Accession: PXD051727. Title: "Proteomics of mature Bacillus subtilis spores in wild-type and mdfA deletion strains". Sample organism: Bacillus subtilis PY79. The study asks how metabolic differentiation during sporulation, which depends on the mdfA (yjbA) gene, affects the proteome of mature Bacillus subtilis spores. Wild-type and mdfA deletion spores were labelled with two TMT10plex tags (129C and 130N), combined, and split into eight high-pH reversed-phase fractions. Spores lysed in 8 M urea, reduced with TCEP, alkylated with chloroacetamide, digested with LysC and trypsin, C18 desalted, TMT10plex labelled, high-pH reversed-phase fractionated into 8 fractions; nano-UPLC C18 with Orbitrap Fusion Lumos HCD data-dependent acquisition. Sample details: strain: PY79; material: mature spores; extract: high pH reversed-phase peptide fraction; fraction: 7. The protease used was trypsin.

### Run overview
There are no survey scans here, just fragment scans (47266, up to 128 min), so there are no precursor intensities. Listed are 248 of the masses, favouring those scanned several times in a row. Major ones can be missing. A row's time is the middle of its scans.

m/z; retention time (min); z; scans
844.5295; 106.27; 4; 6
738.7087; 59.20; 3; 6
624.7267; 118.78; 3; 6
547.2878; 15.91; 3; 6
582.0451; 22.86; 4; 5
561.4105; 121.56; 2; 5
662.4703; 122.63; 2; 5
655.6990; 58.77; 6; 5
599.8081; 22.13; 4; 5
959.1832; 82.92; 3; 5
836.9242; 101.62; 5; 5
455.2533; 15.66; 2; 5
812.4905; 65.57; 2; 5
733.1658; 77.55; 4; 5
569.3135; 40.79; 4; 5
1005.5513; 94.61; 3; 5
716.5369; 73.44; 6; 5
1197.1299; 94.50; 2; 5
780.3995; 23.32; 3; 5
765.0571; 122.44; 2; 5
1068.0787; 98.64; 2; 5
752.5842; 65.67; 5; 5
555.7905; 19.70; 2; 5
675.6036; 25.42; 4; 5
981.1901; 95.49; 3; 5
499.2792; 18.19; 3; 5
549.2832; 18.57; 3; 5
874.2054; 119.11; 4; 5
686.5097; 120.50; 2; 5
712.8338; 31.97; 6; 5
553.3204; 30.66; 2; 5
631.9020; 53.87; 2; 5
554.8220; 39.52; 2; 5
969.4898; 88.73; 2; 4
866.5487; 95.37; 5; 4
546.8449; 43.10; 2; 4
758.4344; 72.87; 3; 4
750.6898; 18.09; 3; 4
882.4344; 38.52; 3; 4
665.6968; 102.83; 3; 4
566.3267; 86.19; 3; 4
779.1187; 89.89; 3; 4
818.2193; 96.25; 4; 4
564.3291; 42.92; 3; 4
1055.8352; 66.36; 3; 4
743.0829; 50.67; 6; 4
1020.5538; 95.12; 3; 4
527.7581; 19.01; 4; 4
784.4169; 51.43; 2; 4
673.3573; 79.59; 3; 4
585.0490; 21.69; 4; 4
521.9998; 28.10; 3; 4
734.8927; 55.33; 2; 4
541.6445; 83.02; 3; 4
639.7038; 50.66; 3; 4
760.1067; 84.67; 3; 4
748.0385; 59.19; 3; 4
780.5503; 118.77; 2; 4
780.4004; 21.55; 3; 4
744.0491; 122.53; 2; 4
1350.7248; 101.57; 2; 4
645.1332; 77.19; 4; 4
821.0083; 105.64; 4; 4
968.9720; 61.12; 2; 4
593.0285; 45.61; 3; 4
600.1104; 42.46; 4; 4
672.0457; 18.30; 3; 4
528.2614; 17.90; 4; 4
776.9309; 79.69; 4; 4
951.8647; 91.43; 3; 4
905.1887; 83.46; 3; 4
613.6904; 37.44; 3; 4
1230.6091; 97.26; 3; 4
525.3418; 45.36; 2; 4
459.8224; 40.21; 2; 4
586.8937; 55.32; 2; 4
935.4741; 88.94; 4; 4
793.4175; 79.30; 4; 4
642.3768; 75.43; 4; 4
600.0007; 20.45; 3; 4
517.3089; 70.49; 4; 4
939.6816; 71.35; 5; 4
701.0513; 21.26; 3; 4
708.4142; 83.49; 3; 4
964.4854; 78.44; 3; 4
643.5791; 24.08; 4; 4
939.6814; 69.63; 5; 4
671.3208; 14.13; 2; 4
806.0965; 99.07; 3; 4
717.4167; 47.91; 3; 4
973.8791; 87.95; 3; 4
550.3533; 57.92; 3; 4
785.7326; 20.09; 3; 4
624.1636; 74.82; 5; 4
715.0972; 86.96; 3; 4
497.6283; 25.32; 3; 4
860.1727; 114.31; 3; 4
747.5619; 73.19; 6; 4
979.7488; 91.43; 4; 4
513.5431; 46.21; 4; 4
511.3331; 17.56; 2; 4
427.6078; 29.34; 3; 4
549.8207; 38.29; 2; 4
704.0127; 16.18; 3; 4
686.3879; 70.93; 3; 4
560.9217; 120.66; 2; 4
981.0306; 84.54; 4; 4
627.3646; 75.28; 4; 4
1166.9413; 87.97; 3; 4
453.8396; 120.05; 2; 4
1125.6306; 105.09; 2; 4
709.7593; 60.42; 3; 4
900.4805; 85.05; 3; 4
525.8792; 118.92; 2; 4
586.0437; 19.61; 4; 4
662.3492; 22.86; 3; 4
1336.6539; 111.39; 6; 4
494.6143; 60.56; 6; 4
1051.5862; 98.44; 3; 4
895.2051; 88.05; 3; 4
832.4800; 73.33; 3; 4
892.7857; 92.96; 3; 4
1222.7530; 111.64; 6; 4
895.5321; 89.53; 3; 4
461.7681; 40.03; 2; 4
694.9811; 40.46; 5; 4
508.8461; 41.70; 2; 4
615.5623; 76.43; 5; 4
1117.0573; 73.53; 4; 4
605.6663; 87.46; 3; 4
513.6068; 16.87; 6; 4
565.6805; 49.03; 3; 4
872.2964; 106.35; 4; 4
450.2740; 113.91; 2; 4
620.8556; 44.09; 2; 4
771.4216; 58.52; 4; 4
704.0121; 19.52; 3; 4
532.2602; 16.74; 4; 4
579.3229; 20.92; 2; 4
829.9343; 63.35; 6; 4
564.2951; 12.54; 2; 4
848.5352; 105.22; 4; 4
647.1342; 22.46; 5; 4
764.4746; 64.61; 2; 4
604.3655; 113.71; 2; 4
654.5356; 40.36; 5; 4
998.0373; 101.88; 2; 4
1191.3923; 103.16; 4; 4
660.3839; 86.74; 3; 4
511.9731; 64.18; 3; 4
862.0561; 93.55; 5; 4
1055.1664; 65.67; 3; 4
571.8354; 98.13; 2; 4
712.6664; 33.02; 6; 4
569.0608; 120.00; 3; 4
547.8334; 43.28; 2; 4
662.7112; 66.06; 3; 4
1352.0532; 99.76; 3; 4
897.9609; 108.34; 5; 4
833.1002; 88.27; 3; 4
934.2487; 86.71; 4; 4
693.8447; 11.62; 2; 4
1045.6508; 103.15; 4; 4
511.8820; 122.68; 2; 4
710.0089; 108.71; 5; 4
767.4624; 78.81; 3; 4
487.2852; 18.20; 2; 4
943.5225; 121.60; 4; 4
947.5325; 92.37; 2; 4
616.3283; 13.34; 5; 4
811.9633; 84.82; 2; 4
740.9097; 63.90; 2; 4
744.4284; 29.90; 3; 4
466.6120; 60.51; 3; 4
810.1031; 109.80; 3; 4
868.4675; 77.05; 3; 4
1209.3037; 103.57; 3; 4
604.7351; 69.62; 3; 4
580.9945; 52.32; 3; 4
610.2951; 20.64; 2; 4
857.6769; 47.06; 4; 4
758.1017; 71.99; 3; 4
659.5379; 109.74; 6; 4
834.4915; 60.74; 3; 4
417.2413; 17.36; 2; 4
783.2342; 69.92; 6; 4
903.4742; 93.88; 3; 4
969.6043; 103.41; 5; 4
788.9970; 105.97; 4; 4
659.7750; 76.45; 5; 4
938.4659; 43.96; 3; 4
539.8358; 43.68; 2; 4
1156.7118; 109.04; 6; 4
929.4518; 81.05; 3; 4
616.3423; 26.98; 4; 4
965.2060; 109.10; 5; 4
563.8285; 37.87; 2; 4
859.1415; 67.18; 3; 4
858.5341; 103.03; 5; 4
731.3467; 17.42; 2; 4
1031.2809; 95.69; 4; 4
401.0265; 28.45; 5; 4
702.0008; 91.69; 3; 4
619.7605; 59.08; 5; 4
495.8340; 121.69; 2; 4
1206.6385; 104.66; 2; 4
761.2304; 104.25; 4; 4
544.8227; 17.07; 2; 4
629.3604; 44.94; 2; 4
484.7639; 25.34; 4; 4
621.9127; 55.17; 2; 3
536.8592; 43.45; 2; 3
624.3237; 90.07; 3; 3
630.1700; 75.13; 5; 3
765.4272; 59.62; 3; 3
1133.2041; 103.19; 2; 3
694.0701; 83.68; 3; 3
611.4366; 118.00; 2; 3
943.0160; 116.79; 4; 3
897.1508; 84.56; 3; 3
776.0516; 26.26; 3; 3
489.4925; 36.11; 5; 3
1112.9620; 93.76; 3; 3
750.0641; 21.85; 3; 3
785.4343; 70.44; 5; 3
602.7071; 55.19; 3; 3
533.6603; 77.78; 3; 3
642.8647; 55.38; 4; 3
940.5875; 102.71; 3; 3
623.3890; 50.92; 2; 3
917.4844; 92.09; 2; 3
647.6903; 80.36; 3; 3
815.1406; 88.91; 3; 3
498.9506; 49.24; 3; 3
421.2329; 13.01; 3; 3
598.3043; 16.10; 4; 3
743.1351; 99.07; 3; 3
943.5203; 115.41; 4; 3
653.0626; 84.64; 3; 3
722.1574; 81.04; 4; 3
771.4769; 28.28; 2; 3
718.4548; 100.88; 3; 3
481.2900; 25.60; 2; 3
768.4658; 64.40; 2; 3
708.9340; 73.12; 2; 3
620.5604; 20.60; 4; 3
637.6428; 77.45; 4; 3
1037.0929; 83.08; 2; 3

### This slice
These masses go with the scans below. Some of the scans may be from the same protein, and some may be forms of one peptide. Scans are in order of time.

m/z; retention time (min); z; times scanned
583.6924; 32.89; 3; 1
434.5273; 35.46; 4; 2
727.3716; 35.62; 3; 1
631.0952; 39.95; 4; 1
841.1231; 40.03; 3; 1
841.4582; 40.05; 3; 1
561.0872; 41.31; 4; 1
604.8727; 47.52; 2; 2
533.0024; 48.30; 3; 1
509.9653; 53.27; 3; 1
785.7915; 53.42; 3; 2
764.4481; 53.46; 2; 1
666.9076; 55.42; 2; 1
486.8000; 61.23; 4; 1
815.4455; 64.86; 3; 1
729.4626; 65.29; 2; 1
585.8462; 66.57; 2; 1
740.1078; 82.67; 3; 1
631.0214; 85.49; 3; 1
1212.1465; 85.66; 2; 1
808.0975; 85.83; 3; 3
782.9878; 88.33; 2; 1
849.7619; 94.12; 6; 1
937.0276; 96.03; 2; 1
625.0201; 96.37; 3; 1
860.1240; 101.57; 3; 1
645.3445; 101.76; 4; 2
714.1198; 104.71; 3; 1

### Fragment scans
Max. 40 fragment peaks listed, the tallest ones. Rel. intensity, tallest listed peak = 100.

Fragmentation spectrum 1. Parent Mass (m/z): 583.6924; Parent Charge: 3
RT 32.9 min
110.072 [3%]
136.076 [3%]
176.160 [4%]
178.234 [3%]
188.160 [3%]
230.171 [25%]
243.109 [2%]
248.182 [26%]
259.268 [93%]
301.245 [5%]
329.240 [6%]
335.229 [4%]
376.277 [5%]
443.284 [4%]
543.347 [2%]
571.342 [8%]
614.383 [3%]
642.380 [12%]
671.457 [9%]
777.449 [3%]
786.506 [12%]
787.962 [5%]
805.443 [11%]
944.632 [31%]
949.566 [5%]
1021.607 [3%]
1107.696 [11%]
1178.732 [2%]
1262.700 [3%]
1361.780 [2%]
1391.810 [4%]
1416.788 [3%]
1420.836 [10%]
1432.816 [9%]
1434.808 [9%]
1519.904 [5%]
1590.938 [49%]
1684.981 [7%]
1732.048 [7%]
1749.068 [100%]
ID: [TMT6plex]-VNQAYPNK[TMT6plex]K[TMT6plex]
Match probability: 0.99
Alternative assignments: none found
Protein: Uncharacterized phosphatase PhoE (phoE, O07617)
Ion assignments: Y immonium at 136.08; intact tag at 230.17; a(1) at 301.25; b(1) at 329.24; y(1) at 376.28; b(2) at 443.28; a(3) at 543.35; b(3) at 571.34; a(4) at 614.38; b(4) at 642.38; a(5) at 777.45; b(5) at 805.44; y(4) at 944.63; y(5) at 1107.70; y(6) at 1178.73; y(8) at 1420.84; precursor at 1749.07

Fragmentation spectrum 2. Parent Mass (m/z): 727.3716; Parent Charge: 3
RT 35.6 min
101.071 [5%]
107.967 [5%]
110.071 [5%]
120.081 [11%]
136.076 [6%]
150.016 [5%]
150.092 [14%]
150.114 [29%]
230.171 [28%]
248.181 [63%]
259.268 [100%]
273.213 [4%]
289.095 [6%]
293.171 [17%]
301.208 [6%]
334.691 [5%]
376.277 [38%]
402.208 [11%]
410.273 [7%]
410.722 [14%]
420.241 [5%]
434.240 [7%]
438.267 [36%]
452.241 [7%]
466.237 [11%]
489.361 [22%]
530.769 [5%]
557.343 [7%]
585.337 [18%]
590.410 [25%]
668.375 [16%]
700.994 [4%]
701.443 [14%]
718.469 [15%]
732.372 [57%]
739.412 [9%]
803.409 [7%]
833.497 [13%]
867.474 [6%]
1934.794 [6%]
ID: [TMT6plex]-AHFM[Oxidation]AQQC[Carbamidomethyl]QDQTLK[TMT6plex]
Match probability: 0.99
Alternative assignments: none found
Protein: Uncharacterized protein YuzM (yuzM, C0H3R1)
Ion assignments: Q immonium at 101.07; H immonium at 110.07; F immonium at 120.08; intact tag at 230.17; a(1) at 273.21; int. QC[Carbamidomethyl] at 289.10; b(3)++ at 293.17; b(1) at 301.21; y(1) at 376.28; b(5)++ at 402.21; a(2) at 410.27; b(2) at 438.27; b(6)++ at 466.24; y(2) at 489.36; a(3) at 557.34; b(3) at 585.34; y(3) at 590.41; b(4)-CH4SO at 668.38; y(4)-NH3 at 701.44; y(4) at 718.47; b(4) at 732.37; b(5)-CH4SO at 739.41; b(5) at 803.41; y(5) at 833.50; b(6)-CH4SO at 867.47

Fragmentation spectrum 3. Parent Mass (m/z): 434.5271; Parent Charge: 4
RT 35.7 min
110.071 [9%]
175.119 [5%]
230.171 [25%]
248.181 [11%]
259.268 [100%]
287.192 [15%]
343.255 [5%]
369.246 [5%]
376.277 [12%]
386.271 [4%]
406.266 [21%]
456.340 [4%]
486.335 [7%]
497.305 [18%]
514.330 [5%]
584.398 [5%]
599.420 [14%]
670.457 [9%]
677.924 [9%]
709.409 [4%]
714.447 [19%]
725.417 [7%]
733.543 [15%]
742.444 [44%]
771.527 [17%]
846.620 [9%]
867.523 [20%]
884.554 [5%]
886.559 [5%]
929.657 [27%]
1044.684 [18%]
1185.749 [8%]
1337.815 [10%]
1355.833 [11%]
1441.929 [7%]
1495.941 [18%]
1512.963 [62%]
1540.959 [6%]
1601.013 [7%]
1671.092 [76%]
ID: [TMT6plex]-RQIDM[Oxidation]LK[TMT6plex]K[TMT6plex]
Match probability: 0.98
Alternative assignments: none found
Protein: Protein-arginine kinase activator protein (mcsA, P37569)
Ion assignments: intact tag at 230.17; y(1) at 376.28; b(1) at 386.27; a(2) at 486.34; b(2)-NH3 at 497.31; b(2) at 514.33; a(3) at 599.42; a(4) at 714.45; b(4)-NH3 at 725.42; b(4) at 742.44; y(3) at 846.62; y(4)-CH4SO at 929.66; y(5)-CH4SO at 1044.68

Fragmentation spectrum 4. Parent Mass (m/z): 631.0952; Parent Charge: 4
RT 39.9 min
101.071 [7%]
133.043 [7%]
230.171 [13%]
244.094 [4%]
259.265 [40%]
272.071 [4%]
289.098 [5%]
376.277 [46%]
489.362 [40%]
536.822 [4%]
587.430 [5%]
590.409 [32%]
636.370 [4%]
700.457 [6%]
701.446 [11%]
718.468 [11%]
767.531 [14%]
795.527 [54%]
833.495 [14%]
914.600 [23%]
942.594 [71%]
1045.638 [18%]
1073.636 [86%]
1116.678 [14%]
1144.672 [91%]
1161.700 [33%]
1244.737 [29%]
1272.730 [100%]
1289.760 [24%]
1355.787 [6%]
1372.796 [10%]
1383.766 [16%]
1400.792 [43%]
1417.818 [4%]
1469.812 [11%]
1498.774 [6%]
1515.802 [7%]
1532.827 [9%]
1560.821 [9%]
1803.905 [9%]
Relative to scan 2, the neutral mass is about 341.26 Da heavier. The peaks in common include that scan's y(1), y(2), y(3), y(4) and y(5). Moved by the same mass: that scan's b(4) to 1073.64 (b(5) here), b(5) to 1144.67 (b(6) here).
ID: [TMT6plex]-K[TMT6plex]AHFMAQQC[Carbamidomethyl]QDQTLK[TMT6plex]
Match probability: 0.99
Alternative assignments: none found
Protein: Uncharacterized protein YuzM (yuzM, C0H3R1)
Ion assignments: Q immonium at 101.07; C(cam) immonium at 133.04; intact tag at 230.17; int. QD at 244.09; int. QC[Carbamidomethyl] at 289.10; y(1) at 376.28; y(2) at 489.36; b(1) at 587.43; y(3) at 590.41; y(4)-H2O at 700.46; y(4)-NH3 at 701.45; y(4) at 718.47; a(3) at 767.53; b(3) at 795.53; y(5) at 833.50; a(4) at 914.60; b(4) at 942.59; a(5) at 1045.64; b(5) at 1073.64; a(6) at 1116.68; b(6) at 1144.67; a(7) at 1244.74; b(7) at 1272.73; a(8) at 1372.80; b(8)-NH3 at 1383.77; b(8) at 1400.79; a(9) at 1532.83; b(9) at 1560.82; b(11) at 1803.91

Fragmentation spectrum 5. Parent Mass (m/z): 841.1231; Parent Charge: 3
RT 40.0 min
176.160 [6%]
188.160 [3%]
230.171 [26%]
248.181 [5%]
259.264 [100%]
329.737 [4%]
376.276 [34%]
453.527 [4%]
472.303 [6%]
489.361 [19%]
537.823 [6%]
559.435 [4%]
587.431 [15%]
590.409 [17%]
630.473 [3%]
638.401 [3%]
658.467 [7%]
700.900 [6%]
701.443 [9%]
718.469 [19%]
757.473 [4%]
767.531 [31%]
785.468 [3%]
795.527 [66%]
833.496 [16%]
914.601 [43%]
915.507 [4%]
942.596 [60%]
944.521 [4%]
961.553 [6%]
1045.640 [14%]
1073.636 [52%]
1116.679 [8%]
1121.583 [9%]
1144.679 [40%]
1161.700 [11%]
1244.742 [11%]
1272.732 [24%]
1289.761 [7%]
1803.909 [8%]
Same neutral mass as scan 4, in a different charge state and at about the same time. Recurring here: that scan's b(6), b(7), b(11), y(1), y(2), y(3), y(4) and y(5).
ID: [TMT6plex]-K[TMT6plex]AHFMAQQC[Carbamidomethyl]QDQTLK[TMT6plex]
Match probability: 0.99
Alternative assignments: none found
Protein: Uncharacterized protein YuzM (yuzM, C0H3R1)
Ion assignments: intact tag at 230.17; b(2)++ at 329.74; y(1) at 376.28; y(2) at 489.36; a(1) at 559.44; b(1) at 587.43; y(3) at 590.41; a(2) at 630.47; b(2) at 658.47; b(8)++ at 700.90; y(4)-NH3 at 701.44; y(4) at 718.47; a(3) at 767.53; b(3) at 795.53; y(5) at 833.50; a(4) at 914.60; b(4) at 942.60; y(6)-NH3 at 944.52; y(6) at 961.55; a(5) at 1045.64; b(5) at 1073.64; a(6) at 1116.68; y(7) at 1121.58; b(6) at 1144.68; a(7) at 1244.74; b(7) at 1272.73; b(11) at 1803.91

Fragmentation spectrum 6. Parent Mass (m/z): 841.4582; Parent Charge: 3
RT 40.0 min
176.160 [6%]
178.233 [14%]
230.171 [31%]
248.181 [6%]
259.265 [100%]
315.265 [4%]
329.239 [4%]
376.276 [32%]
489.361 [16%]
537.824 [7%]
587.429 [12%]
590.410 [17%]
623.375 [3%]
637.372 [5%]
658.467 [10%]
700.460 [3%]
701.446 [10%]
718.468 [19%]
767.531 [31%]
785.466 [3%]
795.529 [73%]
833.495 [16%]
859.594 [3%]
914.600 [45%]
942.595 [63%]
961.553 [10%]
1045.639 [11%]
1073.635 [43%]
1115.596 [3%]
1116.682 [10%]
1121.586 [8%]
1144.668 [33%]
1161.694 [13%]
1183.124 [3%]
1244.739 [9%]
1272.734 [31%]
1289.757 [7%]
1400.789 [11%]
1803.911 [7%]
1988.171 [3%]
ID: [TMT6plex]-K[TMT6plex]AHFMAQQC[Carbamidomethyl]QDQTLK[TMT6plex] selected as M+1
Match probability: 0.99
Alternative assignments: none found
Protein: Uncharacterized protein YuzM (yuzM, C0H3R1)
Ion assignments: intact tag at 230.17; y(1) at 376.28; y(2) at 489.36; b(1) at 587.43; y(3) at 590.41; b(2) at 658.47; y(4)-H2O at 700.46; y(4)-NH3 at 701.45; y(4) at 718.47; a(3) at 767.53; b(3) at 795.53; y(5) at 833.50; a(4) at 914.60; b(4) at 942.60; y(6) at 961.55; a(5) at 1045.64; b(5) at 1073.64; a(6) at 1116.68; y(7) at 1121.59; b(6) at 1144.67; a(7) at 1244.74; b(7) at 1272.73; b(8) at 1400.79; b(11) at 1803.91

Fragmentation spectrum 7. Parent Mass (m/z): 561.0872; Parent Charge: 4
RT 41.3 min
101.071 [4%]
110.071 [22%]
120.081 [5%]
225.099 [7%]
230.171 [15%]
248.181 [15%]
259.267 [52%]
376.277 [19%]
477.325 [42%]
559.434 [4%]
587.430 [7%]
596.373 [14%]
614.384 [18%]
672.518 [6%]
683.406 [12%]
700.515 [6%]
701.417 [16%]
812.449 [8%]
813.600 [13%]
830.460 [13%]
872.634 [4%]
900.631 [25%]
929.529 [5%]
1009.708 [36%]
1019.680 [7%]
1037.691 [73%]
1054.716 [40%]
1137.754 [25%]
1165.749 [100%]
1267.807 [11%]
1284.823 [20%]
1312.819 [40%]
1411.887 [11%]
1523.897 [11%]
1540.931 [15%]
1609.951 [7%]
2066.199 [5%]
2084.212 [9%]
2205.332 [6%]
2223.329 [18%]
ID: [TMT6plex]-K[TMT6plex]ILSHQFVESHTK[TMT6plex]
Match probability: 0.99
Alternative assignments: none found
Protein: Uncharacterized protein YpeP (ypeP, P54164)
Ion assignments: Q immonium at 101.07; H immonium at 110.07; F immonium at 120.08; int. SH at 225.10; intact tag at 230.17; y(1) at 376.28; y(2) at 477.33; a(1) at 559.43; b(1) at 587.43; y(3)-H2O at 596.37; y(3) at 614.38; a(2) at 672.52; y(4)-H2O at 683.41; b(2) at 700.52; y(4) at 701.42; y(5)-H2O at 812.45; b(3) at 813.60; y(5) at 830.46; a(4) at 872.63; b(4) at 900.63; y(6) at 929.53; b(5)-H2O at 1019.68; b(5) at 1037.69; a(6) at 1137.75; b(6) at 1165.75; a(7) at 1284.82; b(7) at 1312.82; b(8) at 1411.89; b(9)-NH3 at 1523.90; b(9) at 1540.93; b(10)-H2O at 1609.95

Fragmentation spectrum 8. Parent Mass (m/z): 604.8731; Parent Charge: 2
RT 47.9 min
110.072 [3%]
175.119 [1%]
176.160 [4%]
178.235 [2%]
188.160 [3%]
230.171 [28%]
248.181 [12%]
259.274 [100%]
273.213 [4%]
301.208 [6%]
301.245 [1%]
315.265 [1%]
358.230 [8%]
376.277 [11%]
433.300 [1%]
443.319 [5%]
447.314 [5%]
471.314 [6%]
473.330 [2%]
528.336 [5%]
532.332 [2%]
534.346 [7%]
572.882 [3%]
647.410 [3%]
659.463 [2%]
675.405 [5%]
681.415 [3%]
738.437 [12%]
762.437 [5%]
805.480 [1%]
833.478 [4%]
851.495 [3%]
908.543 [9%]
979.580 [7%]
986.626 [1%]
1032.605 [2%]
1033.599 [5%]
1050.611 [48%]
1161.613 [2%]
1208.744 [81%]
ID: [TMT6plex]-AGIGFSAK[TMT6plex]
Match probability: 0.99
Alternative assignments: none found
Protein: Epoxyqueuosine reductase (queG, P97030)
Ion assignments: intact tag at 230.17; a(1) at 273.21; b(1) at 301.21; b(2) at 358.23; y(1) at 376.28; a(3) at 443.32; y(2) at 447.31; b(3) at 471.31; b(4) at 528.34; y(3) at 534.35; a(5) at 647.41; b(5) at 675.41; y(4) at 681.42; y(5) at 738.44; b(6) at 762.44; a(7) at 805.48; b(7) at 833.48; y(7) at 908.54; precursor at 1208.74

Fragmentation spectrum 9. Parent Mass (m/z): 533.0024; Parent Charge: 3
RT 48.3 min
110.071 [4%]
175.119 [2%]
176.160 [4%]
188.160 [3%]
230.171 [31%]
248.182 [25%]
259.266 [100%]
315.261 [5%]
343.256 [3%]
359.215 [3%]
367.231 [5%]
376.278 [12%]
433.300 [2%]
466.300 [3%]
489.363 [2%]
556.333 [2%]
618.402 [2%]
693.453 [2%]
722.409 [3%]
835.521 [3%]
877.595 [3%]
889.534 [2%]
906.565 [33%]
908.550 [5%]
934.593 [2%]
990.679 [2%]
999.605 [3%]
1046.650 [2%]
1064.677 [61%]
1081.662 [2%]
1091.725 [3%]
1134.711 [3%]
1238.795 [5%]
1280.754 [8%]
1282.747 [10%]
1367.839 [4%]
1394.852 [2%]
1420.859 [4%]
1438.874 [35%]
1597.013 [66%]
ID: [TMT6plex]-ETFLSK[TMT6plex]GK[TMT6plex]
Match probability: 0.70
Alternative assignments: [TMT6plex]-EFTLGSK[TMT6plex]K[TMT6plex] 0.15; something else 0.15
Ion assignments, taking the likeliest candidate: intact tag at 230.17; b(1) at 359.22; y(1) at 376.28; y(2) at 433.30; y(4) at 877.60; y(5) at 990.68; y(7) at 1238.80; precursor at 1597.01

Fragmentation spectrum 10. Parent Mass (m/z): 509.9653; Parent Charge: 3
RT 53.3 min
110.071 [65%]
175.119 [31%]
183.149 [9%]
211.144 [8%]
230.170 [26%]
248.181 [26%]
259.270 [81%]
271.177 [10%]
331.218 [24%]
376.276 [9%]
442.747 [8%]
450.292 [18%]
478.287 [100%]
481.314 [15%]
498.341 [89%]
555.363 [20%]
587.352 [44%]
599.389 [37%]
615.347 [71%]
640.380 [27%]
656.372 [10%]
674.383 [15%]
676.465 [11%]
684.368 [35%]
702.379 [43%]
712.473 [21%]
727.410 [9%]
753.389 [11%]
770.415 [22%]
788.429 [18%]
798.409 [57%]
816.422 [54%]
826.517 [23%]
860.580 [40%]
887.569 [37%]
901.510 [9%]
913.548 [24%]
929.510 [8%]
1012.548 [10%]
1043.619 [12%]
ID: [TMT6plex]-TFHSNITPILR
Match probability: 0.99
Alternative assignments: none found
Protein: Protein-arginine kinase activator protein (mcsA, P37569)
Ion assignments: H immonium at 110.07; y(1) at 175.12; int. PI-CO at 183.15; int. PI at 211.14; intact tag at 230.17; y(2)-NH3 at 271.18; b(1) at 331.22; a(2) at 450.29; b(2) at 478.29; y(4)-NH3 at 481.31; y(4) at 498.34; a(3) at 587.35; y(5) at 599.39; b(3) at 615.35; a(4) at 674.38; b(4)-H2O at 684.37; b(4) at 702.38; y(6) at 712.47; a(5) at 788.43; b(5)-H2O at 798.41; b(5) at 816.42; y(7) at 826.52; a(6) at 901.51; y(8) at 913.55; b(6) at 929.51; b(7)-H2O at 1012.55

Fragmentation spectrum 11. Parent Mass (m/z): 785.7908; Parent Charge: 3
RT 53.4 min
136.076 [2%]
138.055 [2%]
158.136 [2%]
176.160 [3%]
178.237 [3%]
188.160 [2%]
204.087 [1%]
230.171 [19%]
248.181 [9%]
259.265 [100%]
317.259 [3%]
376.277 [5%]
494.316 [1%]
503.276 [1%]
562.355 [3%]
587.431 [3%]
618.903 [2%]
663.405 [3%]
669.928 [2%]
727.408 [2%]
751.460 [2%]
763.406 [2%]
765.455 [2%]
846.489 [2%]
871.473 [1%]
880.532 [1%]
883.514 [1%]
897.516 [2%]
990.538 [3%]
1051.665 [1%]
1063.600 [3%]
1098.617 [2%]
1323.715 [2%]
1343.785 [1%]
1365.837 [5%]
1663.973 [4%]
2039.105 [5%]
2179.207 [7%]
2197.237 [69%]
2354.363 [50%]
ID: [TMT6plex]-K[TMT6plex]YK[TMT6plex]EEYYTWK[TMT6plex] selected as M+1
Match probability: 0.90
Alternative assignments: none found
Protein: Uncharacterized protein YnzH (ynzH, O31802)
Ion assignments: Y immonium at 136.08; intact tag at 230.17; y(1) at 376.28; y(2) at 562.36; b(1) at 587.43; b(4)++ at 618.90; y(3) at 663.41; b(7)++ at 846.49; b(5) at 1365.84; precursor at 2354.36

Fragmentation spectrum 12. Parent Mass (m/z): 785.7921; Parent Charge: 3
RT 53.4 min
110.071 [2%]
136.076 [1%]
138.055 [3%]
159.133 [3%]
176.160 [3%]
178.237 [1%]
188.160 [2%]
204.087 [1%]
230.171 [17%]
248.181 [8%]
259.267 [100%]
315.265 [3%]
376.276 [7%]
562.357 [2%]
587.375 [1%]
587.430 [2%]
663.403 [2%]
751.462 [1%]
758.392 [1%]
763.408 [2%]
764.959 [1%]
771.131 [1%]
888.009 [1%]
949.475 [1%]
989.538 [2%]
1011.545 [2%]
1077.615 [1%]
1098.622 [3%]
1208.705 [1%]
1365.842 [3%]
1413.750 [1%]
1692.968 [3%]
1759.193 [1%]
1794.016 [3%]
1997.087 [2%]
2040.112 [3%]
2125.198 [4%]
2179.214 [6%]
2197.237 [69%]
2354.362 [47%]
ID: [TMT6plex]-K[TMT6plex]YK[TMT6plex]EEYYTWK[TMT6plex] selected as M+1
Match probability: 0.90
Alternative assignments: none found
Protein: Uncharacterized protein YnzH (ynzH, O31802)
Ion assignments: Y immonium at 136.08; intact tag at 230.17; y(1) at 376.28; y(2) at 562.36; b(1) at 587.43; y(3) at 663.40; b(6)++ at 764.96; b(8)-H2O++ at 888.01; y(5) at 989.54; b(5) at 1365.84; precursor at 2354.36

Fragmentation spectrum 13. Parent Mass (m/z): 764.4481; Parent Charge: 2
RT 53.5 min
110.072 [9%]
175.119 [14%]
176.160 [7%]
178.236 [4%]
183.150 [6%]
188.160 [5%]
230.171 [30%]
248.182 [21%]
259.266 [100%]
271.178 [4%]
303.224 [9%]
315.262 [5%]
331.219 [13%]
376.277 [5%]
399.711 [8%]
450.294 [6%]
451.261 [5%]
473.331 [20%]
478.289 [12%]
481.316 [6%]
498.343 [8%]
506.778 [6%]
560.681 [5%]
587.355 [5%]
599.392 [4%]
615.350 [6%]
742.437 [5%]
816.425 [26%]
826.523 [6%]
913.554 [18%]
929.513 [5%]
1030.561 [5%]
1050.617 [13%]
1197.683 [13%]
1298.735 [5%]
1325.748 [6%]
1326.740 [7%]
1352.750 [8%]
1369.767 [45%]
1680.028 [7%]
The same neutral mass as scan 10, in a different charge state and at about the same time. Recurring here: scan 10's b(3), b(5), b(6), y(1), y(4), y(5), y(7) and y(8).
ID: [TMT6plex]-TFHSNITPILR
Match probability: 0.99
Alternative assignments: none found
Protein: Protein-arginine kinase activator protein (mcsA, P37569)
Ion assignments: H immonium at 110.07; y(1) at 175.12; intact tag at 230.17; y(2)-NH3 at 271.18; a(1) at 303.22; b(1) at 331.22; b(5)-H2O++ at 399.71; a(2) at 450.29; b(2) at 478.29; y(4)-NH3 at 481.32; y(4) at 498.34; b(7)-H2O++ at 506.78; a(3) at 587.36; y(5) at 599.39; b(3) at 615.35; b(5) at 816.43; y(7) at 826.52; y(8) at 913.55; b(6) at 929.51; b(7) at 1030.56; y(9) at 1050.62; y(10) at 1197.68

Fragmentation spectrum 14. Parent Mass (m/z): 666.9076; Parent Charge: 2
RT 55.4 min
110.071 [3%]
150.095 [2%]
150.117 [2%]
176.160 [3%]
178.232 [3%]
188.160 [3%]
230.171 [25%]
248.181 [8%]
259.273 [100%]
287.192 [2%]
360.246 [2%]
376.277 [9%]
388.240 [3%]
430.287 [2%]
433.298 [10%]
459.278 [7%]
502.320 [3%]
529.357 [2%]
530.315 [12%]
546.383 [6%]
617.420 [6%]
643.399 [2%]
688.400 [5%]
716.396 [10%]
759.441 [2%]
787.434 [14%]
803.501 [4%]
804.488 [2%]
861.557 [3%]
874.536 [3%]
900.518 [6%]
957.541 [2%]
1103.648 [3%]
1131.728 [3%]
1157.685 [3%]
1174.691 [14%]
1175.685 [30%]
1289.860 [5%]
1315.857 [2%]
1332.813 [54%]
ID: [TMT6plex]-GTAAWAIGK[TMT6plex]
Match probability: 0.99
Alternative assignments: none found
Protein: Epoxyqueuosine reductase (queG, P97030)
Ion assignments: intact tag at 230.17; b(1) at 287.19; a(2) at 360.25; y(1) at 376.28; b(2) at 388.24; y(2) at 433.30; b(3) at 459.28; a(4) at 502.32; y(3)-NH3 at 529.36; b(4) at 530.32; y(3) at 546.38; y(4) at 617.42; a(5) at 688.40; b(5) at 716.40; a(6) at 759.44; b(6) at 787.43; y(5) at 803.50; y(6) at 874.54; b(7) at 900.52; b(8) at 957.54; precursor at 1332.81

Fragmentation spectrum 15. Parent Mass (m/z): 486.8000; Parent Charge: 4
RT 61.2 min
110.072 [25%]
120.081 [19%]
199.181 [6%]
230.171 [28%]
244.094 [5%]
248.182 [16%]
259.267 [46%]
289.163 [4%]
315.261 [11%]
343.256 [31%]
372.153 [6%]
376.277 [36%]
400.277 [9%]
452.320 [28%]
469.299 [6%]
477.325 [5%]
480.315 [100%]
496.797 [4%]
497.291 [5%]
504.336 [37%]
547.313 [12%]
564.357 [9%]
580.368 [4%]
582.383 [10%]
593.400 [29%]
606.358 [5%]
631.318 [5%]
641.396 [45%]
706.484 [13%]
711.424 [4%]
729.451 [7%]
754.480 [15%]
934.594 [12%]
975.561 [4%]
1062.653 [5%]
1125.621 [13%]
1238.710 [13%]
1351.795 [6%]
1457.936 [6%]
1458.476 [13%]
ID: [TMT6plex]-IHLLLDQQLHQK[TMT6plex]
Match probability: 0.99
Alternative assignments: none found
Protein: Sensor protein BceS (bceS, O35044)
Ion assignments: H immonium at 110.07; intact tag at 230.17; int. DQ at 244.09; a(1) at 315.26; b(1) at 343.26; int. DQQ at 372.15; y(1) at 376.28; a(2) at 452.32; b(2) at 480.32; y(6)-NH3++ at 497.29; y(2) at 504.34; b(3) at 593.40; y(3) at 641.40; b(4) at 706.48; y(4) at 754.48; b(6) at 934.59; b(7) at 1062.65; y(7) at 1125.62; y(8) at 1238.71; y(9) at 1351.80

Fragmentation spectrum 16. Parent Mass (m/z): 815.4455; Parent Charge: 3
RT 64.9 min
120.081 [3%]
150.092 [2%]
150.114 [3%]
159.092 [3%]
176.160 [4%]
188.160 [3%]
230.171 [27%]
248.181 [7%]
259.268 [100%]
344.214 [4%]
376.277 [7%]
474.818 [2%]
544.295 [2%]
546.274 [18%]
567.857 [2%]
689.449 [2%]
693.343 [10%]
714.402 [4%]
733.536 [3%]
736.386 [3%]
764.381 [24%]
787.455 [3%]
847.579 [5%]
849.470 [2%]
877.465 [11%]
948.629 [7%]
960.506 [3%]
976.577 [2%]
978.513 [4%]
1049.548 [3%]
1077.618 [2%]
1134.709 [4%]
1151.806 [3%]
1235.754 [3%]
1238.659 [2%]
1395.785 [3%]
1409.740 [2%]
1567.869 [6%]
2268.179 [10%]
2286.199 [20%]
ID: [TMT6plex]-NSDFAITAC[Carbamidomethyl]TWTNK[TMT6plex]K[TMT6plex]
Match probability: 0.99
Alternative assignments: none found
Protein: Coproporphyrinogen III oxidase (cgoX, P32397)
Ion assignments: F immonium at 120.08; W immonium at 159.09; intact tag at 230.17; b(1) at 344.21; y(1) at 376.28; y(4)++ at 474.82; b(3) at 546.27; y(5)++ at 567.86; b(4) at 693.34; y(2) at 733.54; a(5) at 736.39; b(5) at 764.38; y(3) at 847.58; a(6) at 849.47; b(6) at 877.47; y(4) at 948.63; b(7)-H2O at 960.51; b(7) at 978.51; b(8) at 1049.55; y(5) at 1134.71; y(6) at 1235.75; y(7) at 1395.79; y(9) at 1567.87

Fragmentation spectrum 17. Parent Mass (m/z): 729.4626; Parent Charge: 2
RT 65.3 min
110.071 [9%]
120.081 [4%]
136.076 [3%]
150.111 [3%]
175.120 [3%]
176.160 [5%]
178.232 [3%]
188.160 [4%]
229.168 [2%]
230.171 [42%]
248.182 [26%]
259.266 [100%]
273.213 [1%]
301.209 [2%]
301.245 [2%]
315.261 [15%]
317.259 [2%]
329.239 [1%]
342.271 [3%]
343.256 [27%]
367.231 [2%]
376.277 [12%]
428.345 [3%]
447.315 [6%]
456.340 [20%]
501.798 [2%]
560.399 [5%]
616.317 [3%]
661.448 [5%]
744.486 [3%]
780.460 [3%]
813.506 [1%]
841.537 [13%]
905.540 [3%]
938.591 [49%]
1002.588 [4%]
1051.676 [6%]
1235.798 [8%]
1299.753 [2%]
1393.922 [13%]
ID: [TMT6plex]-ILPPM[Oxidation]TLAK[TMT6plex]
Match probability: 0.98
Alternative assignments: none found
Protein: Spore germination protein YndF (yndF, O31810)
Ion assignments: intact tag at 230.17; a(1) at 315.26; b(1) at 343.26; y(1) at 376.28; a(2) at 428.35; y(2) at 447.32; b(2) at 456.34; y(7)++ at 501.80; y(3) at 560.40; y(4) at 661.45; y(5)-CH4SO at 744.49; y(6)-CH4SO at 841.54; y(6) at 905.54; y(7)-CH4SO at 938.59; y(7) at 1002.59; y(8)-CH4SO at 1051.68

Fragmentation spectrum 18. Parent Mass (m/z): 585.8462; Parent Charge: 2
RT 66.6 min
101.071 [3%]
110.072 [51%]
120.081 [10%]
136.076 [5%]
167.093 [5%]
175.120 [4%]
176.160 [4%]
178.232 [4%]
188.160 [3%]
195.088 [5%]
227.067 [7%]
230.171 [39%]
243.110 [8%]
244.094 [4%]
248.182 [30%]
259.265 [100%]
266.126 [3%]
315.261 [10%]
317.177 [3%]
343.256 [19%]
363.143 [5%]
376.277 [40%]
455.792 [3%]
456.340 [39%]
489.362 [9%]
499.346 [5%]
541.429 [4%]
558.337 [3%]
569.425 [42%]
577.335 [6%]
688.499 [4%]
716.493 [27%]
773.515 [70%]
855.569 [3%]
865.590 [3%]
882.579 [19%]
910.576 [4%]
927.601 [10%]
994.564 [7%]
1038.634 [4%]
ID: [TMT6plex]-ILIFGHQN
Match probability: 0.99
Alternative assignments: none found
Protein: Manganese-dependent inorganic pyrophosphatase (ppaC, P37487)
Ion assignments: Q immonium at 101.07; H immonium at 110.07; F immonium at 120.08; int. GH-CO at 167.09; int. GH at 195.09; intact tag at 230.17; y(2)-H2O at 243.11; y(2)-NH3 at 244.09; int. HQ at 266.13; a(1) at 315.26; b(1) at 343.26; b(6)++ at 455.79; b(2) at 456.34; a(3) at 541.43; b(3) at 569.43; precursor-NH3++ at 577.34; a(4) at 688.50; b(4) at 716.49; b(5) at 773.52; a(6) at 882.58; b(6) at 910.58; b(7) at 1038.63

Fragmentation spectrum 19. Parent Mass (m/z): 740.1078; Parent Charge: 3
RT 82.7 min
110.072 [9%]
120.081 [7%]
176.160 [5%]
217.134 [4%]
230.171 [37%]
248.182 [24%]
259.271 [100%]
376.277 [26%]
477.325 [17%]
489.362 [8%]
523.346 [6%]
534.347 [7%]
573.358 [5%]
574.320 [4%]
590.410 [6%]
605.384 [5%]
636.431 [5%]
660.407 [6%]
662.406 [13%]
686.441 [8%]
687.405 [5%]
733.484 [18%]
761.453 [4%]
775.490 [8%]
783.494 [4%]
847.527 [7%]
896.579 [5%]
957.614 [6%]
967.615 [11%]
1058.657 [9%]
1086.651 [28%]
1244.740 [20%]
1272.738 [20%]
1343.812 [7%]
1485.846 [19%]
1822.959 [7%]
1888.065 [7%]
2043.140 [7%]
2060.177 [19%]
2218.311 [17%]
ID: [TMT6plex]-LQK[TMT6plex]EEWVNPFLK[TMT6plex]
Match probability: 0.99
Alternative assignments: none found
Protein: Cystathionine gamma-synthase/O-acetylhomoserine (thiol)-lyase (metI, O31631)
Ion assignments: F immonium at 120.08; intact tag at 230.17; y(1) at 376.28; y(2) at 489.36; y(3) at 636.43; y(4) at 733.48; y(5) at 847.53; b(4) at 957.61; b(5) at 1086.65; a(6) at 1244.74; b(6) at 1272.74; b(8) at 1485.85

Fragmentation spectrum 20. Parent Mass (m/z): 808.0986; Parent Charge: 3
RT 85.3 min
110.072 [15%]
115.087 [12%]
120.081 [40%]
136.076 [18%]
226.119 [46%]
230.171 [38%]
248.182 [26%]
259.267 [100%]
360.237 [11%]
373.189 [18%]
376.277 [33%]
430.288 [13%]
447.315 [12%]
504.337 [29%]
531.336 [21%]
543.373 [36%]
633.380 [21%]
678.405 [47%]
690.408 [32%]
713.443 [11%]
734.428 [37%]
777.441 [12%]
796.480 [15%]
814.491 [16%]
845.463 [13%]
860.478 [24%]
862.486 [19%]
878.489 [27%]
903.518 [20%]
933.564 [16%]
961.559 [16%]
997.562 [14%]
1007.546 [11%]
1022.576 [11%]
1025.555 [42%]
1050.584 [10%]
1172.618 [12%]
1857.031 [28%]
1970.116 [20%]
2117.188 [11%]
ID: [TMT6plex]-LSLM[Oxidation]STFPQFYQTEQK[TMT6plex]
Match probability: 0.98
Alternative assignments: none found
Protein: Coproporphyrinogen III oxidase (cgoX, P32397)
Ion assignments: F immonium at 120.08; Y immonium at 136.08; int. PQ at 226.12; intact tag at 230.17; int. FPQ at 373.19; y(1) at 376.28; b(2) at 430.29; y(2) at 504.34; b(3) at 543.37; y(3) at 633.38; b(4) at 690.41; b(5)-CH4SO at 713.44; y(4) at 734.43; b(5) at 777.44; b(6)-CH4SO at 814.49; y(5)-NH3 at 845.46; b(6)-H2O at 860.48; y(5) at 862.49; b(6) at 878.49; b(7)-CH4SO at 961.56; a(7) at 997.56; b(7)-H2O at 1007.55; b(7) at 1025.56; y(7) at 1172.62

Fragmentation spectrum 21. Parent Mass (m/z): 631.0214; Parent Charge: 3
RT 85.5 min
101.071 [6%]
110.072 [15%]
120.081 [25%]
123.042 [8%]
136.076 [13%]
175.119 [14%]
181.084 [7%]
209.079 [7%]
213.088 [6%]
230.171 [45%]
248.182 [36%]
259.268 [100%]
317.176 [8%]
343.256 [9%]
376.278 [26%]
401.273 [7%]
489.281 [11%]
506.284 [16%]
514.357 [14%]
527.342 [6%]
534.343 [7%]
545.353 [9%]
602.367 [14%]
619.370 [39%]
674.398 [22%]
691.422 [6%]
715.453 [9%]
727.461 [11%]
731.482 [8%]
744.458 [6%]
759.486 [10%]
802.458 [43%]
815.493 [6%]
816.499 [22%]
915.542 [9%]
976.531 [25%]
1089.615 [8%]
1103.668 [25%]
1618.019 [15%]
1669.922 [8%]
ID: [TMT6plex]-ITTEQIC[Carbamidomethyl]TLLQVSR
Match probability: 0.99
Alternative assignments: none found
Protein: HTH-type transcriptional repressor GlcR (glcR, P94591)
Ion assignments: Q immonium at 101.07; y(1) at 175.12; intact tag at 230.17; b(1) at 343.26; y(4) at 489.28; b(3)-H2O at 527.34; b(3) at 545.35; y(5) at 602.37; b(4) at 674.40; y(6) at 715.45; b(5) at 802.46; y(7) at 816.50; b(6) at 915.54; y(8) at 976.53; y(9) at 1089.62

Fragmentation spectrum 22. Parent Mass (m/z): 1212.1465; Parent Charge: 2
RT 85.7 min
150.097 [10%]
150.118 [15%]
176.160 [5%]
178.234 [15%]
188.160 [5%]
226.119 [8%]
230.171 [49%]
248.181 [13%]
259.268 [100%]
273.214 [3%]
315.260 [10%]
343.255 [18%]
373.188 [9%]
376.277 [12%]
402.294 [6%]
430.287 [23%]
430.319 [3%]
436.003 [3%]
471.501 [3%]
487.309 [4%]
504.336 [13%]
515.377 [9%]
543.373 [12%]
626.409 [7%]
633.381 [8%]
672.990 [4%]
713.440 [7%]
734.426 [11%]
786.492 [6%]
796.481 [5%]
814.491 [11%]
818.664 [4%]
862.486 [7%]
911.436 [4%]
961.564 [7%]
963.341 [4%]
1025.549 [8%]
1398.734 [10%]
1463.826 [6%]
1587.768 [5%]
ID: [TMT6plex]-LSLM[Oxidation]STFPQFYQTEQK[TMT6plex] selected as M+1
Match probability: 0.95
Alternative assignments: none found
Protein: Coproporphyrinogen III oxidase (cgoX, P32397)
Ion assignments: intact tag at 230.17; a(1) at 315.26; b(1) at 343.26; int. FPQ at 373.19; y(1) at 376.28; a(2) at 402.29; b(2) at 430.29; y(2)-NH3 at 487.31; y(2) at 504.34; a(3) at 515.38; b(3) at 543.37; b(4)-CH4SO at 626.41; y(3) at 633.38; b(5)-CH4SO at 713.44; y(4) at 734.43; b(6)-CH4SO at 814.49; y(5) at 862.49; b(7)-CH4SO at 961.56; b(7) at 1025.55

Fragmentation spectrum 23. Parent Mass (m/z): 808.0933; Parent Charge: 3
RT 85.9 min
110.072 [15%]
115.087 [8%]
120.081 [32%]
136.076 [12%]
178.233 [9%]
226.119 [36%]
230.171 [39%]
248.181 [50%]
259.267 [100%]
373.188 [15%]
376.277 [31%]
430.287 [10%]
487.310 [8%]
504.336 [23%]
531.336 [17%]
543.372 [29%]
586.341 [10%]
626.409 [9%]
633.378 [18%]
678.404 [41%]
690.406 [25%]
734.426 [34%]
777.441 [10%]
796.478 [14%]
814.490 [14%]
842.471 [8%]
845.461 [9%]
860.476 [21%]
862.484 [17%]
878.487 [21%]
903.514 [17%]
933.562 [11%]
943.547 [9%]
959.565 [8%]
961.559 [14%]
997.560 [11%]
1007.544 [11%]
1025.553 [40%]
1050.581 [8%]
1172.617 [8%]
Same precursor as scan 20. The peaks in common include scan 20's b(6), b(7), y(1), y(2), y(3), y(4), y(5) and y(7).
ID: [TMT6plex]-LSLM[Oxidation]STFPQFYQTEQK[TMT6plex]
Match probability: 0.98
Alternative assignments: none found
Protein: Coproporphyrinogen III oxidase (cgoX, P32397)
Ion assignments: F immonium at 120.08; Y immonium at 136.08; int. PQ at 226.12; intact tag at 230.17; int. FPQ at 373.19; y(1) at 376.28; b(2) at 430.29; y(2)-NH3 at 487.31; y(2) at 504.34; b(3) at 543.37; b(4)-CH4SO at 626.41; y(3) at 633.38; b(4) at 690.41; y(4) at 734.43; b(5) at 777.44; b(6)-CH4SO at 814.49; y(5)-NH3 at 845.46; b(6)-H2O at 860.48; y(5) at 862.48; b(6) at 878.49; b(7)-CH4SO at 961.56; a(7) at 997.56; b(7)-H2O at 1007.54; b(7) at 1025.55; y(7) at 1172.62

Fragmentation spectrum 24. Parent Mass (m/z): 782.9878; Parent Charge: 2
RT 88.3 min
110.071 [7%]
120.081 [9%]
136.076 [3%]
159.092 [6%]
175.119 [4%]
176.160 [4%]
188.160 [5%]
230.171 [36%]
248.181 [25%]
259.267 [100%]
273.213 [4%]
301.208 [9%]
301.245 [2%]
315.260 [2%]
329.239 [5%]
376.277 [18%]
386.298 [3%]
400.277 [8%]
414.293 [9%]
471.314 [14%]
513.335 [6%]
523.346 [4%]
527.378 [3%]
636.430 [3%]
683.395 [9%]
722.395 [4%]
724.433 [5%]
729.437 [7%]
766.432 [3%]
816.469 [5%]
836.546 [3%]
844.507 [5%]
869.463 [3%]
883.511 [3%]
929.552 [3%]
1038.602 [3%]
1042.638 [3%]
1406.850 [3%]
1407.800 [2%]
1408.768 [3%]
ID: [TMT6plex]-AIISDSLLFK[TMT6plex]
Match probability: 0.99
Alternative assignments: none found
Protein: Manganese-dependent inorganic pyrophosphatase (ppaC, P37487)
Ion assignments: F immonium at 120.08; intact tag at 230.17; a(1) at 273.21; b(1) at 301.21; y(1) at 376.28; a(2) at 386.30; b(2) at 414.29; y(2) at 523.35; b(3) at 527.38; y(3) at 636.43; b(5) at 729.44; b(6) at 816.47; y(5) at 836.55; b(7) at 929.55; y(7) at 1038.60; b(8) at 1042.64

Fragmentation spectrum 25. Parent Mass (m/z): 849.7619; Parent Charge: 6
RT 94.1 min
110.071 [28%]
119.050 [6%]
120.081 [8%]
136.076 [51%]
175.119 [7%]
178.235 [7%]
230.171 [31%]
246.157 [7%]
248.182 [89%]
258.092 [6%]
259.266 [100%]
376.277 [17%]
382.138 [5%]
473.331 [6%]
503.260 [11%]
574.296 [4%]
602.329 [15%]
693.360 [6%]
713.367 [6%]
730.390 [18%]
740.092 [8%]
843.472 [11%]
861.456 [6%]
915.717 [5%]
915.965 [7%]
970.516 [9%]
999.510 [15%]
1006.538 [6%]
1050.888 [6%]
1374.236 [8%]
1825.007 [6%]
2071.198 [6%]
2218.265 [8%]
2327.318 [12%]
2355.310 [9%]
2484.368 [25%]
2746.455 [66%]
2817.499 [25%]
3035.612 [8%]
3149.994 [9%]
ID: no peptide assigned

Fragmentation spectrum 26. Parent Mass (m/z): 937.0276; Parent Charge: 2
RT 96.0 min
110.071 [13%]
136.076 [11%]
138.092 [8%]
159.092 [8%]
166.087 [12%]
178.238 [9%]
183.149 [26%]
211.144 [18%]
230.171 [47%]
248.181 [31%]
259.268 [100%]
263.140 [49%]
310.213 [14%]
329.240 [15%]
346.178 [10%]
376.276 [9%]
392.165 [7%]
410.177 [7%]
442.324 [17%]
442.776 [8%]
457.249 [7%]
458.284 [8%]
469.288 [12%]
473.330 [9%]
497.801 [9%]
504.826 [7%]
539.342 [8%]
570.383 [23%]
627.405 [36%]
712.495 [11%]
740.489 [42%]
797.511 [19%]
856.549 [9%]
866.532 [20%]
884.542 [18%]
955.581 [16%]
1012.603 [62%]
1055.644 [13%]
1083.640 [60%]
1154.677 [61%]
ID: [TMT6plex]-VLQGIGSAGAAPIVM[Oxidation]PF
Match probability: 0.99
Alternative assignments: none found
Protein: Bacillibactin exporter (ymfD, O31762)
Ion assignments: y(1) at 166.09; int. PI-CO at 183.15; int. PI at 211.14; intact tag at 230.17; y(2) at 263.14; int. PIV at 310.21; b(1) at 329.24; y(3)-CH4SO at 346.18; y(3)-H2O at 392.17; y(3) at 410.18; b(2) at 442.32; int. PIVM[Oxidation] at 457.25; b(3) at 570.38; b(4) at 627.41; a(5) at 712.50; b(5) at 740.49; b(6) at 797.51; a(7) at 856.55; b(7)-H2O at 866.53; b(7) at 884.54; b(8) at 955.58; b(9) at 1012.60; a(10) at 1055.64; b(10) at 1083.64; b(11) at 1154.68

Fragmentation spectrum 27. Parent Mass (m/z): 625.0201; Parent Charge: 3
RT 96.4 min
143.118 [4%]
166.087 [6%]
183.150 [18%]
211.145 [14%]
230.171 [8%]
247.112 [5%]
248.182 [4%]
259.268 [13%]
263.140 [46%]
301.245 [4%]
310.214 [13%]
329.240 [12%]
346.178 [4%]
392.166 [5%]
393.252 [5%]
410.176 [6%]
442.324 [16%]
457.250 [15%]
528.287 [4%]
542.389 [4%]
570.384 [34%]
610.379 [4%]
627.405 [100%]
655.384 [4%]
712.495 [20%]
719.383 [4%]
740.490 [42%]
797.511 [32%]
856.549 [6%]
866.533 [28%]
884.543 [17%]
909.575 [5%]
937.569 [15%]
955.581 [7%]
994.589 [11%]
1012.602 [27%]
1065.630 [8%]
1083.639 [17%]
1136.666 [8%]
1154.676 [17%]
The same neutral mass as scan 26, at another charge and at about the same time. Shared peaks include that scan's b(7), b(8), b(9), b(10), b(11), y(1), y(2) and y(3).
ID: [TMT6plex]-VLQGIGSAGAAPIVM[Oxidation]PF
Match probability: 0.99
Alternative assignments: none found
Protein: Bacillibactin exporter (ymfD, O31762)
Ion assignments: y(1) at 166.09; int. PI-CO at 183.15; int. PI at 211.15; intact tag at 230.17; int. VM[Oxidation] at 247.11; y(2) at 263.14; a(1) at 301.25; int. PIV at 310.21; b(1) at 329.24; y(3)-CH4SO at 346.18; y(3)-H2O at 392.17; y(3) at 410.18; b(2) at 442.32; int. PIVM[Oxidation] at 457.25; a(3) at 542.39; b(3) at 570.38; b(4)-NH3 at 610.38; b(4) at 627.41; y(6)-CH4SO at 655.38; a(5) at 712.50; y(6) at 719.38; b(5) at 740.49; b(6) at 797.51; a(7) at 856.55; b(7)-H2O at 866.53; b(7) at 884.54; b(8)-H2O at 937.57; b(8) at 955.58; b(9)-H2O at 994.59; b(9) at 1012.60; b(10)-H2O at 1065.63; b(10) at 1083.64; b(11)-H2O at 1136.67; b(11) at 1154.68

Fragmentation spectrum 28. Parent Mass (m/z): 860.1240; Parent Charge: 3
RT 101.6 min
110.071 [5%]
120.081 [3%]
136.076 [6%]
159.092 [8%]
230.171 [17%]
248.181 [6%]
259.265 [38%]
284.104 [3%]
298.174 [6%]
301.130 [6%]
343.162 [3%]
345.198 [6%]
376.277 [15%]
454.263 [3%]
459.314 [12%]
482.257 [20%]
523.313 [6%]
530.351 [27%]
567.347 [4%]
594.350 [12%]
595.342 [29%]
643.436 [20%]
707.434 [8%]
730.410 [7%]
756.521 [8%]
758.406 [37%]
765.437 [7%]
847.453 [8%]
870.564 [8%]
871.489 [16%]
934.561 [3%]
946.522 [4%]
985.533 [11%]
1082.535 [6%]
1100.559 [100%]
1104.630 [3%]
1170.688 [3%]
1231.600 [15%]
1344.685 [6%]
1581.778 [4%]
ID: [TMT6plex]-DHLYLNDMLNWNLLAM[Oxidation]K[TMT6plex]
Match probability: 0.99
Alternative assignments: none found
Protein: Uncharacterized protein YuzM (yuzM, C0H3R1)
Ion assignments: H immonium at 110.07; Y immonium at 136.08; W immonium at 159.09; intact tag at 230.17; b(3)++ at 298.17; int. NW at 301.13; int. LND at 343.16; b(1) at 345.20; y(1) at 376.28; a(2) at 454.26; y(2)-CH4SO at 459.31; b(2) at 482.26; y(2) at 523.31; y(3)-CH4SO at 530.35; a(3) at 567.35; y(3) at 594.35; b(3) at 595.34; y(4)-CH4SO at 643.44; y(4) at 707.43; a(4) at 730.41; y(5)-CH4SO at 756.52; b(4) at 758.41; y(6)-CH4SO at 870.56; b(5) at 871.49; y(6) at 934.56; b(6) at 985.53; b(7) at 1100.56; y(8)-CH4SO at 1170.69; b(8) at 1231.60; b(9) at 1344.69

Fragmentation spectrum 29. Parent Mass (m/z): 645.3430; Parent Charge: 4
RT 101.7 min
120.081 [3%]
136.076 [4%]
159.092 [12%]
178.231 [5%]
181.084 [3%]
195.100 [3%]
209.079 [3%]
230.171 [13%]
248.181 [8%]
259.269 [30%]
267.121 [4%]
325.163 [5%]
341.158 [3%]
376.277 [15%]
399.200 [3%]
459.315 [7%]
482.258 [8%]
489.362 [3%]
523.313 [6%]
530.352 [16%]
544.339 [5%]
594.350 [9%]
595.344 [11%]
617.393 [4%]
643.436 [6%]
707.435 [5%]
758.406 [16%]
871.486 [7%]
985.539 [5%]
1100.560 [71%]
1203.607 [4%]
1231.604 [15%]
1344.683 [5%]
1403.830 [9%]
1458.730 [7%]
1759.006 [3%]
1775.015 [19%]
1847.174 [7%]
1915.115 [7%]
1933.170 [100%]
The same neutral mass as scan 28, at another charge and at about the same time. Recurring here: scan 28's b(6), b(7), b(8), b(9), y(1), y(2), y(3) and y(4).
ID: [TMT6plex]-DHLYLNDMLNWNLLAM[Oxidation]K[TMT6plex]
Match probability: 0.99
Alternative assignments: none found
Protein: Uncharacterized protein YuzM (yuzM, C0H3R1)
Ion assignments: Y immonium at 136.08; W immonium at 159.09; intact tag at 230.17; y(1) at 376.28; y(2)-CH4SO at 459.32; b(2) at 482.26; y(2) at 523.31; y(3)-CH4SO at 530.35; y(3) at 594.35; b(3) at 595.34; y(4)-CH4SO at 643.44; y(4) at 707.44; b(4) at 758.41; b(5) at 871.49; b(6) at 985.54; b(7) at 1100.56; a(8) at 1203.61; b(8) at 1231.60; b(9) at 1344.68; b(10) at 1458.73

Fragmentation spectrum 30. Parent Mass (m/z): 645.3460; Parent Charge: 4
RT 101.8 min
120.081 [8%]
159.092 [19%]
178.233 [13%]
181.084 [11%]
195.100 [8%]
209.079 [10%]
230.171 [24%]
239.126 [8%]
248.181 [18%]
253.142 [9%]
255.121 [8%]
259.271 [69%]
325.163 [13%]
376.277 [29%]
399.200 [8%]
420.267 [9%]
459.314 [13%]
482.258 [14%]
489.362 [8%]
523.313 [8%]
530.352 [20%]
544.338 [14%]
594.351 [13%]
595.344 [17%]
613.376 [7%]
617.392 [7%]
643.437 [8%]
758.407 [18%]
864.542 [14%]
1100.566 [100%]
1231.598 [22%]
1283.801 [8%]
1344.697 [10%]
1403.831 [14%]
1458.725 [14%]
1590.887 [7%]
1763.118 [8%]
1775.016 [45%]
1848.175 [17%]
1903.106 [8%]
Same neutral mass as scan 28, in a different charge state and at about the same time. The peaks in common include that scan's b(3), b(4), b(7), b(8), b(9), y(1), y(2) and y(3).
ID: [TMT6plex]-DHLYLNDMLNWNLLAM[Oxidation]K[TMT6plex]
Match probability: 0.99
Alternative assignments: none found
Protein: Uncharacterized protein YuzM (yuzM, C0H3R1)
Ion assignments: W immonium at 159.09; intact tag at 230.17; y(1) at 376.28; y(2)-CH4SO at 459.31; b(2) at 482.26; y(2) at 523.31; y(3)-CH4SO at 530.35; y(3) at 594.35; b(3) at 595.34; y(4)-CH4SO at 643.44; b(4) at 758.41; b(7) at 1100.57; b(8) at 1231.60; b(9) at 1344.70; b(10) at 1458.73

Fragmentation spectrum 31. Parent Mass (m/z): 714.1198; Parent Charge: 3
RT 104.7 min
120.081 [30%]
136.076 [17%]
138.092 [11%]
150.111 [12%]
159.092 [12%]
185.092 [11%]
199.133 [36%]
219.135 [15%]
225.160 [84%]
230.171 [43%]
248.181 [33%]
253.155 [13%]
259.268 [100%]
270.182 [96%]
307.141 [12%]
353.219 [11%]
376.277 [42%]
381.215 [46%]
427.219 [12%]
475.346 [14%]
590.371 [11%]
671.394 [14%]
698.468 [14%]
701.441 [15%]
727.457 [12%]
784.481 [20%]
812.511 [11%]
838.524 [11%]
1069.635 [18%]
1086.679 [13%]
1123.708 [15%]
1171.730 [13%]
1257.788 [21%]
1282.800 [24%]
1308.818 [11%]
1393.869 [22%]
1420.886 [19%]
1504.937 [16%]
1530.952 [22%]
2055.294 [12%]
ID: not identified

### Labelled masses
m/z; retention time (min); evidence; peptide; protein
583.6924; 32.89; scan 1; [TMT6plex]-VNQAYPNK[TMT6plex]K[TMT6plex]; phoE
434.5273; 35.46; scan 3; [TMT6plex]-RQIDM[Oxidation]LK[TMT6plex]K[TMT6plex]; mcsA
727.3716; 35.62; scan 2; [TMT6plex]-AHFM[Oxidation]AQQC[Carbamidomethyl]QDQTLK[TMT6plex]; yuzM
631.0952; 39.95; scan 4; [TMT6plex]-K[TMT6plex]AHFMAQQC[Carbamidomethyl]QDQTLK[TMT6plex]; yuzM
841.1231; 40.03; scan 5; [TMT6plex]-K[TMT6plex]AHFMAQQC[Carbamidomethyl]QDQTLK[TMT6plex]; yuzM
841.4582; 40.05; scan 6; [TMT6plex]-K[TMT6plex]AHFMAQQC[Carbamidomethyl]QDQTLK[TMT6plex] selected as M+1; yuzM
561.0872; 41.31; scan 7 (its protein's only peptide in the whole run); [TMT6plex]-K[TMT6plex]ILSHQFVESHTK[TMT6plex]; ypeP (rests on one peptide)
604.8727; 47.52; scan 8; [TMT6plex]-AGIGFSAK[TMT6plex]; queG
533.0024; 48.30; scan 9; [TMT6plex]-ETFLSK[TMT6plex]GK[TMT6plex] (uncertain); -
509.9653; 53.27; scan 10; [TMT6plex]-TFHSNITPILR; mcsA
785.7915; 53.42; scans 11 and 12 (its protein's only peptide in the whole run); [TMT6plex]-K[TMT6plex]YK[TMT6plex]EEYYTWK[TMT6plex] selected as M+1; ynzH (rests on one peptide)
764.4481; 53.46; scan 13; [TMT6plex]-TFHSNITPILR; mcsA
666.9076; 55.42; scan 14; [TMT6plex]-GTAAWAIGK[TMT6plex]; queG
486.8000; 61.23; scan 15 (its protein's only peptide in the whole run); [TMT6plex]-IHLLLDQQLHQK[TMT6plex]; bceS (rests on one peptide)
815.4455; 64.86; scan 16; [TMT6plex]-NSDFAITAC[Carbamidomethyl]TWTNK[TMT6plex]K[TMT6plex]; cgoX
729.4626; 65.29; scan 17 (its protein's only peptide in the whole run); [TMT6plex]-ILPPM[Oxidation]TLAK[TMT6plex]; yndF (rests on one peptide)
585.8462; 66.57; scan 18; [TMT6plex]-ILIFGHQN; ppaC
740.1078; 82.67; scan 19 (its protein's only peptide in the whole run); [TMT6plex]-LQK[TMT6plex]EEWVNPFLK[TMT6plex]; metI (rests on one peptide)
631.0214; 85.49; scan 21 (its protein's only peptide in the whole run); [TMT6plex]-ITTEQIC[Carbamidomethyl]TLLQVSR; glcR (rests on one peptide)
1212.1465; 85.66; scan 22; [TMT6plex]-LSLM[Oxidation]STFPQFYQTEQK[TMT6plex] selected as M+1; cgoX
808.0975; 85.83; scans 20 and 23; [TMT6plex]-LSLM[Oxidation]STFPQFYQTEQK[TMT6plex]; cgoX
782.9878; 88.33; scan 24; [TMT6plex]-AIISDSLLFK[TMT6plex]; ppaC
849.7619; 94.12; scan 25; unknown; -
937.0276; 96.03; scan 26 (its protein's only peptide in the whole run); [TMT6plex]-VLQGIGSAGAAPIVM[Oxidation]PF; ymfD (rests on one peptide)
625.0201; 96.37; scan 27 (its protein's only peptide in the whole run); [TMT6plex]-VLQGIGSAGAAPIVM[Oxidation]PF; ymfD (rests on one peptide)
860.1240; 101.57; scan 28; [TMT6plex]-DHLYLNDMLNWNLLAM[Oxidation]K[TMT6plex]; yuzM
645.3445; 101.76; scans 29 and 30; [TMT6plex]-DHLYLNDMLNWNLLAM[Oxidation]K[TMT6plex]; yuzM
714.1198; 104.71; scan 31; unknown; -

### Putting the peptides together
- Scans 2, 4, 5, 6, 28, 29 and 30: 3 peptides of Uncharacterized protein YuzM (yuzM, C0H3R1). These scans cover residues 18-49 of its 81 residues.
- Scans 3, 10 and 13: 2 peptides of Protein-arginine kinase activator protein (mcsA, P37569). These scans cover residues 105-115 and 140-147 of its 185 residues.
- Scans 8 and 14: 2 peptides of Epoxyqueuosine reductase (queG, P97030). These scans cover residues 147-154 and 334-342 of its 386 residues.
- Scans 16, 20, 22 and 23: 2 peptides of Coproporphyrinogen III oxidase (cgoX, P32397). These scans cover residues 184-199 and 337-351 of its 470 residues.
- Scans 18 and 24: 2 peptides of Manganese-dependent inorganic pyrophosphatase (ppaC, P37487). These scans cover residues 4-11 and 145-154 of its 309 residues.